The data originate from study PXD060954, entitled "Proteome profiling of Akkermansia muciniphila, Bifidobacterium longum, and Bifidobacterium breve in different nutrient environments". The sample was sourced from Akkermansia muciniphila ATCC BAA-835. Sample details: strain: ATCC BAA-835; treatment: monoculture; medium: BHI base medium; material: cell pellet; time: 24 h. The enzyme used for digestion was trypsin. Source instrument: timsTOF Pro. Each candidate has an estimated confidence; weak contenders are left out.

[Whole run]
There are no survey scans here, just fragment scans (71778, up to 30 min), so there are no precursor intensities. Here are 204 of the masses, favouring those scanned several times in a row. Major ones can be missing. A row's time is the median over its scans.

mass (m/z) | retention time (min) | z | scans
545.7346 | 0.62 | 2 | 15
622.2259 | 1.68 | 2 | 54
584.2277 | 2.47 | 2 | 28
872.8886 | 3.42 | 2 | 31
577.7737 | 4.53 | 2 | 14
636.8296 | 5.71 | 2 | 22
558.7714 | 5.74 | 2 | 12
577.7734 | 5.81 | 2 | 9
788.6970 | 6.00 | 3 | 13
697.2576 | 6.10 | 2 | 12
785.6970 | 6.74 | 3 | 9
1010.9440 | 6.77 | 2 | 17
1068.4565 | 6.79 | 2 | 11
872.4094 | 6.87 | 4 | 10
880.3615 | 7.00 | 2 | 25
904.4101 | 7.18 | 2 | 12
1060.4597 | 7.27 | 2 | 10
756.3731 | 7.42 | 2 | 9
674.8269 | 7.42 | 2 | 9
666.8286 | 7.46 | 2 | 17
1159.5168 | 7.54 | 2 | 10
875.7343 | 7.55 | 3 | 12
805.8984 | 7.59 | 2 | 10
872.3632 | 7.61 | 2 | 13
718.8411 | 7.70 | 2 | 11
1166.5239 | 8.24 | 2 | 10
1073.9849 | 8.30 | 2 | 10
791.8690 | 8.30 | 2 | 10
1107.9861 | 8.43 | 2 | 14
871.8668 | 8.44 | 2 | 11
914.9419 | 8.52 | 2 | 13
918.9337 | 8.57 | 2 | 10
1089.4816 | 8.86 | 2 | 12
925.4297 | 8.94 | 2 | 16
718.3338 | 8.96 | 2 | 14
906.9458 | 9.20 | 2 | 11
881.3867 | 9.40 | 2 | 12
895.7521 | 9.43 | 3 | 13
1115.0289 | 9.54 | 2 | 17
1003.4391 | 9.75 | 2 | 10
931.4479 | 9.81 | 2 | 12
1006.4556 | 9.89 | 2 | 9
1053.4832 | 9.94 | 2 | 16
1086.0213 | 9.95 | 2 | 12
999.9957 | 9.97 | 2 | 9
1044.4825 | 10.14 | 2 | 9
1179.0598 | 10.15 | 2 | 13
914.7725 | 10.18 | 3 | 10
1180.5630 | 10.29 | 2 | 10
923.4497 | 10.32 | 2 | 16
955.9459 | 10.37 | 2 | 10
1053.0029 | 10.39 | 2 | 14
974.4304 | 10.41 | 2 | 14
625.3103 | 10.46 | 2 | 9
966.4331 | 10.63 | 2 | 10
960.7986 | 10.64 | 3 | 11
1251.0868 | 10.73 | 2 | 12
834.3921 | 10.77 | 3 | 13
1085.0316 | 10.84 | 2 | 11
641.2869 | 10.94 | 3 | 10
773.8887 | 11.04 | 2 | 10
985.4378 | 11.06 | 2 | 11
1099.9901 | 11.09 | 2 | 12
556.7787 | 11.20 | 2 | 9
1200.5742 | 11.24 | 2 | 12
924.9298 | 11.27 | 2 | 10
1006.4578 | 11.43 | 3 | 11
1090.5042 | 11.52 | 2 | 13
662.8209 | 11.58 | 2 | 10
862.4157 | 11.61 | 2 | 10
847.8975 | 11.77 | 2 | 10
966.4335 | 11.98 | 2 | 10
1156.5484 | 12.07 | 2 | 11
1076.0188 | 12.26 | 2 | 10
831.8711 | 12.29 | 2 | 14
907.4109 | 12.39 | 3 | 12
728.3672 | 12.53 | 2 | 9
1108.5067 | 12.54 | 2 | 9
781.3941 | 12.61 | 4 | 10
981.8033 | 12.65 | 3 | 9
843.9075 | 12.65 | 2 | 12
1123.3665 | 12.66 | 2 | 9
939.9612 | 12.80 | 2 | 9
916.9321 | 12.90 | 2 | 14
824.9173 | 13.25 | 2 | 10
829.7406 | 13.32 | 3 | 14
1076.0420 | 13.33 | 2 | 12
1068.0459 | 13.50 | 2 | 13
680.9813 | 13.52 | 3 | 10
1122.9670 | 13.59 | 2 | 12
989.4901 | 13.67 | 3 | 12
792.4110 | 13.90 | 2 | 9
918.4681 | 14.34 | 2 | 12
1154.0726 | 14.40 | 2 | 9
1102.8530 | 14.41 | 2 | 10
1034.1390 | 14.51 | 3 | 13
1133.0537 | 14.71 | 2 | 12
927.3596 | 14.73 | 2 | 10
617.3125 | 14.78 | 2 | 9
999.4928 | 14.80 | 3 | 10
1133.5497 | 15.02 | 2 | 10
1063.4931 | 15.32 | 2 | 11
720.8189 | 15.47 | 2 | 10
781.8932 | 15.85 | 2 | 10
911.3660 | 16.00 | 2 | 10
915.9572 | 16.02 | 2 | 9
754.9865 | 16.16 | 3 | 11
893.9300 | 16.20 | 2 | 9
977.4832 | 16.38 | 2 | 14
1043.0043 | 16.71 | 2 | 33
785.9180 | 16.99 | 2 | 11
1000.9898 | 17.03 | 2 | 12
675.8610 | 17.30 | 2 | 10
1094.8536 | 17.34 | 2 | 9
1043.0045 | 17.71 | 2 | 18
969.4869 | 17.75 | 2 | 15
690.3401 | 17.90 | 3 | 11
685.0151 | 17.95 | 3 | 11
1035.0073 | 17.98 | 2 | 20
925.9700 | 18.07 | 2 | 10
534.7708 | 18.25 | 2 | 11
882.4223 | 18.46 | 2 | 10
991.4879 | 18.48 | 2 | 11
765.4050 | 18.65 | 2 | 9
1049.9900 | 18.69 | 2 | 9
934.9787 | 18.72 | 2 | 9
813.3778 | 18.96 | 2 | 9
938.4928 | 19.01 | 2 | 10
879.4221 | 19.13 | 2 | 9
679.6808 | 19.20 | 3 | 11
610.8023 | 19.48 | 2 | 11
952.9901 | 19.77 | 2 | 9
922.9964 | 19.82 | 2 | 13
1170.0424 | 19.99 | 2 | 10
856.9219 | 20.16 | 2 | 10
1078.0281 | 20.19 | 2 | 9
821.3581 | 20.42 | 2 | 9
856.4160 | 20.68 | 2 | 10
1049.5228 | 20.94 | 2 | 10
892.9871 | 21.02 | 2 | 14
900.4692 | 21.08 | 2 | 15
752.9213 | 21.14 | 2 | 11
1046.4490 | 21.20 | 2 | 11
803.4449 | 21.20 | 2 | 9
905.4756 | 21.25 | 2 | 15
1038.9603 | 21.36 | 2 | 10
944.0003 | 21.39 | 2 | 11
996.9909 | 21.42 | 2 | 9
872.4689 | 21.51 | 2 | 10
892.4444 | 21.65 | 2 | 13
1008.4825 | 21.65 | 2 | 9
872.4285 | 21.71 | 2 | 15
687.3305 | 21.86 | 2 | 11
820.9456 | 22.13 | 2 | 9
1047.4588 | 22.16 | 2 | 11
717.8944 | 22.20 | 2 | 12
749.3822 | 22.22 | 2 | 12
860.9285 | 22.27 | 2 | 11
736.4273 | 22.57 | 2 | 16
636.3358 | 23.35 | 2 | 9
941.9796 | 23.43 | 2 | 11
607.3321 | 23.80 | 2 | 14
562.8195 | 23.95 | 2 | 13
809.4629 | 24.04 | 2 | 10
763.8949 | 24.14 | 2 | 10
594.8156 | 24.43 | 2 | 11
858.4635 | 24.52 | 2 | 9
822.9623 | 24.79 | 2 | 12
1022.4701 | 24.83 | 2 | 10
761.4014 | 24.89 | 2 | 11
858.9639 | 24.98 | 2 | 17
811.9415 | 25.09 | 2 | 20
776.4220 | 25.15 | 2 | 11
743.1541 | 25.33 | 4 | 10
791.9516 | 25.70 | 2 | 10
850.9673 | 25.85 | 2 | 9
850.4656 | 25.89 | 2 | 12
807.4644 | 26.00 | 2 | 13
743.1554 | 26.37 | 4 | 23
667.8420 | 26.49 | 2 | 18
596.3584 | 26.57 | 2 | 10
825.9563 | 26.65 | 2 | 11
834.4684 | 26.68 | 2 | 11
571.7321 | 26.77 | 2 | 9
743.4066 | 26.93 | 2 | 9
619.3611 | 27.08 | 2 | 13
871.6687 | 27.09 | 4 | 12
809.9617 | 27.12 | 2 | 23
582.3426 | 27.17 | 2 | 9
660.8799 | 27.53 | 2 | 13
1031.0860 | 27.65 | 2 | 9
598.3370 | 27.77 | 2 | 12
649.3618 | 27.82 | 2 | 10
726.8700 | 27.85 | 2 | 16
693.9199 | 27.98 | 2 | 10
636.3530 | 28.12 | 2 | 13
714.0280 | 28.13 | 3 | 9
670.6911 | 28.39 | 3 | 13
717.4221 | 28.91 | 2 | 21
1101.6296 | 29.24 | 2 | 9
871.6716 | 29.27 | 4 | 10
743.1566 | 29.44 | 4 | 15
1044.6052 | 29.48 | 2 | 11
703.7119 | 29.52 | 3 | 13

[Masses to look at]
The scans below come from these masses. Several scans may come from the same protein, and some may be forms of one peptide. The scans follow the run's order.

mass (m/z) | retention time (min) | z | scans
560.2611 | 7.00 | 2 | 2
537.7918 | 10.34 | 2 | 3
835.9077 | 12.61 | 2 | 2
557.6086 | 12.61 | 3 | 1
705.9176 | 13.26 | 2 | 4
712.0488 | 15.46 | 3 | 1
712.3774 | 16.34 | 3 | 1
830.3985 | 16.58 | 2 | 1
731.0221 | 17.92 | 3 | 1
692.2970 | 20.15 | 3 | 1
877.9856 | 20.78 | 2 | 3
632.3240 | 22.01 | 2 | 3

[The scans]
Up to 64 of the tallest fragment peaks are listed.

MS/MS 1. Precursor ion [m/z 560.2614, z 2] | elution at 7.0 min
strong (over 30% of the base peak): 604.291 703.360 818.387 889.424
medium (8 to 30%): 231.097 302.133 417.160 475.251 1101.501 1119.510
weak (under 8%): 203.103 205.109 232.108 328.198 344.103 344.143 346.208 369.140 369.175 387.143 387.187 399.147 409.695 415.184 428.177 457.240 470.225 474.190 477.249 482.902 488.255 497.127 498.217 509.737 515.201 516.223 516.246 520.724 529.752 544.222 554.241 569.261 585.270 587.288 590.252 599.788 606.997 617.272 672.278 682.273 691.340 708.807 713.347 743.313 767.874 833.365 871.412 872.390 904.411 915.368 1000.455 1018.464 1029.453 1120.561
Matched peaks: y3 = 346.208, y4 = 475.251, y5 = 604.291, y6 = 703.360, y7 = 818.387, y7++ = 409.695, y8 = 889.424, y9 = 1018.464, y9++ = 509.737, b2 = 231.097, b3 = 302.133, b4 = 417.160, b5 = 516.223, y3-H2O = 328.198, y4-H2O = 457.240, y8-H2O = 871.412, y8-NH3 = 872.390, y9-H2O = 1000.455, b4-H2O = 399.147, b5-H2O = 498.217, a2 = 203.103, p = 1119.510, internal-DVE = 344.143, internal-EADV = 415.184
Peptide candidates:
1. TEADVEEQAK: 99%

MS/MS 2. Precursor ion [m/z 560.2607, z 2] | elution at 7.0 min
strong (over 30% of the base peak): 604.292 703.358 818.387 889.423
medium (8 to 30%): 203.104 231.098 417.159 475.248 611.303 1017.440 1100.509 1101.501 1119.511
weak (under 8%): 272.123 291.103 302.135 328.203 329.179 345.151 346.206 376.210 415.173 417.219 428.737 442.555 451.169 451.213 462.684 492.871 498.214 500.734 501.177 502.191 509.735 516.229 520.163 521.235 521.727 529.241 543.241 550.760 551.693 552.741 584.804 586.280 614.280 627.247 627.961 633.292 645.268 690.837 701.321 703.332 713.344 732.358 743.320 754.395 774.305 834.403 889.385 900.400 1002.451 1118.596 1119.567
Same precursor as scan 1 and at about the same time. Recurring here: scan 1's b5, y3, y4, y5, y6, y7, y8 and y9++.
Matched peaks: y3 = 346.206, y4 = 475.248, y5 = 604.292, y6 = 703.358, y7 = 818.387, y8 = 889.423, y9++ = 509.735, b2 = 231.098, b3 = 302.135, b4 = 417.159, b5 = 516.229, b6 = 645.268, b7 = 774.305, y3-NH3 = 329.179, y5-H2O = 586.280, y9-H2O++ = 500.734, b5-H2O = 498.214, a2 = 203.104, p = 1119.511
Peptide candidates:
1. TEADVEEQAK: 99%

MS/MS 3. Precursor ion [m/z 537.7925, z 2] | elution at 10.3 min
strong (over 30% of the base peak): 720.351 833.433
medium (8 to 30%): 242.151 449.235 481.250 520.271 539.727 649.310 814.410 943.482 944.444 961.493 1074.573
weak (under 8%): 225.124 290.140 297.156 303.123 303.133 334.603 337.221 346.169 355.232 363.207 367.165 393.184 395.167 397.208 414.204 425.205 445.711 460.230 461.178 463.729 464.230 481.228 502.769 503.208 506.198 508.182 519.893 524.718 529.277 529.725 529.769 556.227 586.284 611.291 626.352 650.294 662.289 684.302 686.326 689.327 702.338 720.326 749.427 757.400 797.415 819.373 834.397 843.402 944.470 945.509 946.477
Matched peaks: y4 = 449.235, y5 = 520.271, y6 = 649.310, y7 = 720.351, y8 = 833.433, y9 = 961.493, y9++ = 481.250, b2 = 242.151, b3 = 355.232, b6 = 626.352, y7-H2O = 702.338, y9-H2O = 943.482, y9-NH3 = 944.470, b2-NH3 = 225.124, b3-H2O = 337.221, p-NH3++ = 529.277, p = 1074.573
Peptide candidates:
1. IQLAEASNTK: 99%

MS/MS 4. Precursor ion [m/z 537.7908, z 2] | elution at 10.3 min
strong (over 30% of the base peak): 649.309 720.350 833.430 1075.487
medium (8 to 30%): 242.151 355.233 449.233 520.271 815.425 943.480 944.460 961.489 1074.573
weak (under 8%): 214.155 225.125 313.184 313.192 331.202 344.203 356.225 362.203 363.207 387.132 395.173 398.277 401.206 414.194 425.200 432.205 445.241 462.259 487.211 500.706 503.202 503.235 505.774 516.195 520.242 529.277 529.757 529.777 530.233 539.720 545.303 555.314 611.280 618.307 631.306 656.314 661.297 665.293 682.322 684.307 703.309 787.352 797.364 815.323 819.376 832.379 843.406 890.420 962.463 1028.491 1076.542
Same precursor as scan 3 and at about the same time. The peaks in common include that scan's b2, b3, y4, y5, y6, y7, y8 and y9.
Matched peaks: y3 = 362.203, y4 = 449.233, y5 = 520.271, y6 = 649.309, y7 = 720.350, y8 = 833.430, y9 = 961.489, b2 = 242.151, b3 = 355.233, b5 = 555.314, y4-NH3 = 432.205, y6-H2O = 631.306, y8-H2O = 815.425, y9-H2O = 943.480, y9-NH3 = 944.460, b2-NH3 = 225.125, a2 = 214.155, p-NH3++ = 529.277, p = 1074.573, internal-QLA = 313.184
Peptide candidates:
1. IQLAEASNTK: 99%
Probably co-isolated: DAAHAAFMDK (2+, m/z 538.75): y5 = 611.280, y6 = 682.322, b7 = 684.307, y7 = 819.376, y8 = 890.420

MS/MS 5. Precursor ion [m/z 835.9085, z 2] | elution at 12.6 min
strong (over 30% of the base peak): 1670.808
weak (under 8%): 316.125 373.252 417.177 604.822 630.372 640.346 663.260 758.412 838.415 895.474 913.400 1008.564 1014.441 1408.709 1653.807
Matched peaks: y3 = 373.252, y6 = 758.412, y7 = 895.474, y8 = 1008.564, y10++ = 604.822, y11++ = 640.346, y12 = 1408.709, b6 = 663.260, b8 = 913.400, p = 1670.808
Peptide candidates:
1. FDEAAELHEQQVVR: 99%

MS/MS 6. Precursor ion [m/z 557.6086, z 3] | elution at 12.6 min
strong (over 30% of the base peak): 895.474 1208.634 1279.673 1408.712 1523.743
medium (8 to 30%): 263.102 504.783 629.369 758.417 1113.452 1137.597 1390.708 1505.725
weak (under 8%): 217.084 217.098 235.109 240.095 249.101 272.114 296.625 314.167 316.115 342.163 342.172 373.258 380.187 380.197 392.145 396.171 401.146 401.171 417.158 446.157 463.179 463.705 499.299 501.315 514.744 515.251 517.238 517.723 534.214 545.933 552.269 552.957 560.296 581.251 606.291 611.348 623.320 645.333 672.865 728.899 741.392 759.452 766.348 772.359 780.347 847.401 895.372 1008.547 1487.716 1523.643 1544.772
The same neutral mass as scan 5, in a different charge state and at about the same time. The peaks in common include that scan's y3, y6, y7, y8 and y12.
Matched peaks: y3 = 373.258, y4 = 501.315, y5 = 629.369, y6 = 758.417, y7 = 895.474, y8 = 1008.547, y8++ = 504.783, y9 = 1137.597, y10 = 1208.634, y11 = 1279.673, y12 = 1408.712, y13 = 1523.743, b2 = 263.102, b3 = 392.145, b4 = 463.179, b5 = 534.214, y6-NH3 = 741.392, y9-H2O++ = 560.296, y12-H2O = 1390.708, y13-H2O = 1505.725, a2 = 235.109, internal-DEA = 316.115
Peptide candidates:
1. FDEAAELHEQQVVR: 99%

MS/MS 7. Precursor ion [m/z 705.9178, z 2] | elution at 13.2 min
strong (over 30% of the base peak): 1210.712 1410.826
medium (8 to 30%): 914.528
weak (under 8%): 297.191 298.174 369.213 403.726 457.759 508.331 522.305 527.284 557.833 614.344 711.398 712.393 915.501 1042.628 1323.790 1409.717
Matched peaks: y9 = 914.528, y10 = 1042.628, y12 = 1210.712, y13 = 1323.790, b3 = 298.174, b4 = 369.213, p = 1410.826, internal-PAK = 297.191, internal-PLSQT = 527.284
Peptide candidates:
1. SIPAKPLSQTLAGK: 90%

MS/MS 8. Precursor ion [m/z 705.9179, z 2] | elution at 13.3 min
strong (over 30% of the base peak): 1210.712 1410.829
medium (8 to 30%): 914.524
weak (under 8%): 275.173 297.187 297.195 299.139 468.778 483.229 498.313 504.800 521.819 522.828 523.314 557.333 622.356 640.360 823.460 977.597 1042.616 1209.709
The same precursor as scan 7 and at about the same time. Recurring here: that scan's y9, y10 and y12.
Matched peaks: y3 = 275.173, y9 = 914.524, y10 = 1042.616, y10++ = 521.819, y11++ = 557.333, y12 = 1210.712, p = 1410.829, internal-PLSQTL = 640.360
Peptide candidates:
1. SIPAKPLSQTLAGK: 90%

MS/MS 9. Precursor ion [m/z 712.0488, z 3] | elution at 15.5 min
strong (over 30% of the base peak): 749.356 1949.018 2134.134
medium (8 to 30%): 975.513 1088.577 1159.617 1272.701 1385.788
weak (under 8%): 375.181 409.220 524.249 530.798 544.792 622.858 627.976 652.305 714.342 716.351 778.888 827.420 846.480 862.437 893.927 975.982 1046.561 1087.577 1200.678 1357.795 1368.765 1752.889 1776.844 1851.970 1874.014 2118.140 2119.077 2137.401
Matched peaks: y3 = 409.220, y4 = 524.249, y5 = 652.305, y6 = 749.356, y6++ = 375.181, y7 = 862.437, y8 = 975.513, y9 = 1046.561, y15++ = 827.420, y16 = 1752.889, y17 = 1851.970, y18 = 1949.018, b8 = 846.480, b11 = 1088.577, b11++ = 544.792, b12 = 1159.617, b13 = 1272.701, b14 = 1385.788, b14-NH3 = 1368.765, a14 = 1357.795, p = 2134.134
Peptide candidates:
1. GKPVVVEHNGAALLPQDFSR: 99%

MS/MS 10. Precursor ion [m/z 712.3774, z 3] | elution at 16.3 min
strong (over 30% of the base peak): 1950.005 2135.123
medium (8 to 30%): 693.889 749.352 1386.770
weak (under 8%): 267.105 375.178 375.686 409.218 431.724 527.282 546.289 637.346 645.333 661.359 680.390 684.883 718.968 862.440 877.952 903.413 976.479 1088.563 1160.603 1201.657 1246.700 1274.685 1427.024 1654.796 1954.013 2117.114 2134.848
Compared with scan 9, the neutral mass is about 0.99 Da heavier. Recurring here: that scan's y3, y6, y6++ and y7. Shifted by that mass: scan 9's b12 to 1160.603, b14 to 1386.770, y18 to 1950.005.
Matched peaks: y3 = 409.218, y6 = 749.352, y6++ = 375.178, y7 = 862.440, y7++ = 431.724, y18 = 1950.005, b12 = 1160.603, b13++ = 637.346, b14 = 1386.770, b14++ = 693.889, b14-H2O++ = 684.883, p = 2135.123, internal-EH = 267.105
Peptide candidates:
1. GKPVVVEHN[+0.9840]GAALLPQDFSR: 75%

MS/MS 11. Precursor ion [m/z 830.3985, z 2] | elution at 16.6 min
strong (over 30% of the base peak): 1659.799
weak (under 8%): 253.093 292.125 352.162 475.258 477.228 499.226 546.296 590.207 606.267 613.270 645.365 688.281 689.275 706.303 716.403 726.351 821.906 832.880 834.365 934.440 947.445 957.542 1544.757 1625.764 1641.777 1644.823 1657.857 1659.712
Matched peaks: y4 = 477.228, y5 = 606.267, y8 = 934.440, y13 = 1544.757, b2 = 253.093, b3 = 352.162, b4 = 499.226, b5 = 613.270, b6 = 726.351
Peptide candidates:
1. DHVFNLSQLEESNK: 90%

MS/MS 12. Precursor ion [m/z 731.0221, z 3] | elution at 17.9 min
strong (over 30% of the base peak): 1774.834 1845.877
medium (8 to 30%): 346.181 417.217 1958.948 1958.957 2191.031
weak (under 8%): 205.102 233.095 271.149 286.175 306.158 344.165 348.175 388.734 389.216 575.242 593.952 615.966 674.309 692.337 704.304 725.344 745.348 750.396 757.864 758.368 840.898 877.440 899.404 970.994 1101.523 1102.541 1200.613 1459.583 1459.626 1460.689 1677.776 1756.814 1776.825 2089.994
Matched peaks: y2 = 306.158, y7 = 877.440, y9 = 1101.523, y10 = 1200.613, y13++ = 757.864, y14 = 1677.776, y15 = 1774.834, y16 = 1845.877, y16+++ = 615.966, y17 = 1958.957, y18 = 2089.994, b2 = 233.095, b3 = 346.181, b4 = 417.217, y15-H2O = 1756.814, a2 = 205.102, p-NH3+++ = 725.344, p = 2191.031, internal-PYDQA = 575.242, internal-PYDQAV = 674.309
Peptide candidates:
1. TMIAPYDQAVSHEETIVMR: 99%

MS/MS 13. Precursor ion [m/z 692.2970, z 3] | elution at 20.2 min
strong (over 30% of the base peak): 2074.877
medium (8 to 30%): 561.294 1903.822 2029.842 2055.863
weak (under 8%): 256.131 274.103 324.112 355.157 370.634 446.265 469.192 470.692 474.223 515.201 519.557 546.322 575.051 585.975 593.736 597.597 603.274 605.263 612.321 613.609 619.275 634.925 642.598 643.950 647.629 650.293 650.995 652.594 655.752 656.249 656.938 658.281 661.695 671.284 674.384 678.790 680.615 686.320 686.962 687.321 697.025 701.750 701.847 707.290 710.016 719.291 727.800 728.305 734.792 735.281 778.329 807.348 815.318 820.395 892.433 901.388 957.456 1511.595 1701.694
Matched peaks: no assignments
Peptide candidates: not identified

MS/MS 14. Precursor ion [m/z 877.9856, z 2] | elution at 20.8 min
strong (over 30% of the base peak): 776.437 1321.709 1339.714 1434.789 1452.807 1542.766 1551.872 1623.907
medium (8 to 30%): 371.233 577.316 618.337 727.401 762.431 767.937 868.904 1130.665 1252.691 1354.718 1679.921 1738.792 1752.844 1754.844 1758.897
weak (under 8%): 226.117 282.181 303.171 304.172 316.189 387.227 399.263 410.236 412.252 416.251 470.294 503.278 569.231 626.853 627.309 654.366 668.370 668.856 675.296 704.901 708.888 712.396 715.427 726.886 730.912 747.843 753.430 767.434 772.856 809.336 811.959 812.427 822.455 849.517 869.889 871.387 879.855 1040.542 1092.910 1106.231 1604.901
Matched peaks: y4 = 303.171, y5 = 416.251, y6 = 503.278, y8 = 715.427, b4 = 387.227, b8 = 812.427, b10 = 1040.542, b11++ = 577.316, b12 = 1252.691, b12++ = 626.853, b13 = 1339.714, b14 = 1452.807, b15 = 1551.872, b15++ = 776.437, b16++ = 811.959, b17 = 1679.921, b3-H2O = 282.181, b12-NH3++ = 618.337, b13-H2O = 1321.709, b14-H2O = 1434.789, b15-H2O++ = 767.434, b15-NH3++ = 767.937, b16-H2O = 1604.901, internal-VSIV = 399.263
Peptide candidates:
1. VTVSPGDRVEIVSIVAGG: 99%

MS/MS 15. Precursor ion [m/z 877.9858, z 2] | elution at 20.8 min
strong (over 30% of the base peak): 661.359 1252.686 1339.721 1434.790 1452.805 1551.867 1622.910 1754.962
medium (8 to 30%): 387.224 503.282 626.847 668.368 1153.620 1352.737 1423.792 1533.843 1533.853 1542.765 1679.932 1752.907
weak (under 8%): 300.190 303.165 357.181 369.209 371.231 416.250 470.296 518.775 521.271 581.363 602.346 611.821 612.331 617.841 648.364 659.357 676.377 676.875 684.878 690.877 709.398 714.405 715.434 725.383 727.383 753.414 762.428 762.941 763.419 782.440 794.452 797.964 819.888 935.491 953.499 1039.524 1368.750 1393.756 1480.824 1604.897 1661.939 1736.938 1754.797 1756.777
The same precursor as scan 14 and at about the same time. Recurring here: scan 14's b13, b14, b15, b17, y4, y5, y6 and y8.
Matched peaks: y4 = 303.165, y5 = 416.250, y6 = 503.282, y7 = 602.346, y8 = 715.434, y14 = 1368.750, y14++ = 684.878, b3 = 300.190, b4 = 387.224, b11 = 1153.620, b12 = 1252.686, b12++ = 626.847, b13 = 1339.721, b14 = 1452.805, b15 = 1551.867, b16 = 1622.910, b17 = 1679.932, b4-H2O = 369.209, b12-H2O++ = 617.841, b13-H2O++ = 661.359, b14-H2O = 1434.790, b15-H2O = 1533.853, b16-H2O = 1604.897, p = 1754.962, internal-SIVA = 371.231
Peptide candidates:
1. VTVSPGDRVEIVSIVAGG: 99%

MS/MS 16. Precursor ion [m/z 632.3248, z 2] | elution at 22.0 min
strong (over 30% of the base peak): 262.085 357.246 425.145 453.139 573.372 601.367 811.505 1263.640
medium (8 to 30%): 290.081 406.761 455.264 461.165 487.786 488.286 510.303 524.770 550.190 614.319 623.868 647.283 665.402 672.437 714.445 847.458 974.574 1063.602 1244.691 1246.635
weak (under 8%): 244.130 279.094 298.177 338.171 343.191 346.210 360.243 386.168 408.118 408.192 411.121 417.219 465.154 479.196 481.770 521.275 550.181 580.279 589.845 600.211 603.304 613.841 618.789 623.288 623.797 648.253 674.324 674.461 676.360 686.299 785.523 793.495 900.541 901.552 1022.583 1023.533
Matched peaks: y3 = 357.246, y5 = 601.367, y6 = 714.445, y7 = 811.505, y8 = 974.574, y8++ = 487.786, b2 = 290.081, b3 = 453.139, b4 = 550.190, a2 = 262.085, a3 = 425.145, p-NH3++ = 623.797, p = 1263.640, internal-PLPF = 455.264, internal-PLPFPI = 665.402
Peptide candidates:
1. C[+57.0215]EYPLPFPIK: 99%
Probably co-isolated: QAYDLVTLALR (2+, m/z 631.86): y5 = 573.372, y6 = 672.437, y7 = 785.523, y8 = 900.541, y9 = 1063.602

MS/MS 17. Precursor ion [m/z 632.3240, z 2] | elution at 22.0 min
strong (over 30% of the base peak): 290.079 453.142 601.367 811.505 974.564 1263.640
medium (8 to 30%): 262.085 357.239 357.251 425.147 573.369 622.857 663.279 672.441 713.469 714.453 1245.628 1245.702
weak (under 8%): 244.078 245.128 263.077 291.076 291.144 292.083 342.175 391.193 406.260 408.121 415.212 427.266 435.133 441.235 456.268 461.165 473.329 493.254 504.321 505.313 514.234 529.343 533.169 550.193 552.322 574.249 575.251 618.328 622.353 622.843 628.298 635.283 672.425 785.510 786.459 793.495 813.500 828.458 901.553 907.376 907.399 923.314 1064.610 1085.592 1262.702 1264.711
The same precursor as scan 16 and at about the same time. Recurring here: scan 16's b2, b3, b4, y3, y5, y6, y7 and y8.
Matched peaks: y3 = 357.251, y4 = 504.321, y5 = 601.367, y6 = 714.453, y7 = 811.505, y7++ = 406.260, y8 = 974.564, b2 = 290.079, b3 = 453.142, b4 = 550.193, b5 = 663.279, b7 = 907.399, y9-H2O = 1085.592, b3-H2O = 435.133, a2 = 262.085, a3 = 425.147, a5 = 635.283, p = 1263.640, internal-PF = 245.128
Peptide candidates:
1. C[+57.0215]EYPLPFPIK: 99%

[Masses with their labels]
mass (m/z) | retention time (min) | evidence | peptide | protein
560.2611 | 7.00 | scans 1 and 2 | TEADVEEQAK | Uncharacterized protein (B2UQL6)
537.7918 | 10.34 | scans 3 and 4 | IQLAEASNTK | Uncharacterized protein (B2UQL6)
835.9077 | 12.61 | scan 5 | FDEAAELHEQQVVR | Uncharacterized protein (B2UQL6)
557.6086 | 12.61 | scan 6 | FDEAAELHEQQVVR | Uncharacterized protein (B2UQL6)
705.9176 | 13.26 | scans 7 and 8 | SIPAKPLSQTLAGK | Peptidase C39-like domain-containing protein (B2UP74)
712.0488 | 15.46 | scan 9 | GKPVVVEHNGAALLPQDFSR | Thiamine biosynthesis protein ThiS (B2ULE1)
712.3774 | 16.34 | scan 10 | GKPVVVEHN[+0.9840]GAALLPQDFSR (uncertain) | Thiamine biosynthesis protein ThiS (B2ULE1), if the peptide is right
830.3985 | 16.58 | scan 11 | DHVFNLSQLEESNK | Peptidase C39-like domain-containing protein (B2UP74)
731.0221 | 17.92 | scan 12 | TMIAPYDQAVSHEETIVMR | Uncharacterized protein (B2UQL6)
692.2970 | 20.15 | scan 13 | unknown | -
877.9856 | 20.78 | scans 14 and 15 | VTVSPGDRVEIVSIVAGG | Thiamine biosynthesis protein ThiS (B2ULE1)
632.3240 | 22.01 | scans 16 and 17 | C[+57.0215]EYPLPFPIK | Peptidase C39-like domain-containing protein (B2UP74)

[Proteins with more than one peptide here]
- Scans 1, 2, 3, 4, 5, 6 and 12: 4 peptides of Uncharacterized protein (Amuc_0919, B2UQL6). These scans cover residues 49-62, 162-171 and 260-288 of its 338 residues.
- Scans 7, 8, 11, 16 and 17: 3 peptides of Peptidase C39-like domain-containing protein (Amuc_2035, B2UP74). These scans cover residues 151-164, 206-215 and 221-234 of its 251 residues.
- Scans 9, 14 and 15: 2 peptides of Thiamine biosynthesis protein ThiS (Amuc_0085, B2ULE1). These scans cover residues 48-85 of its 85 residues. Scan 10 may belong here too.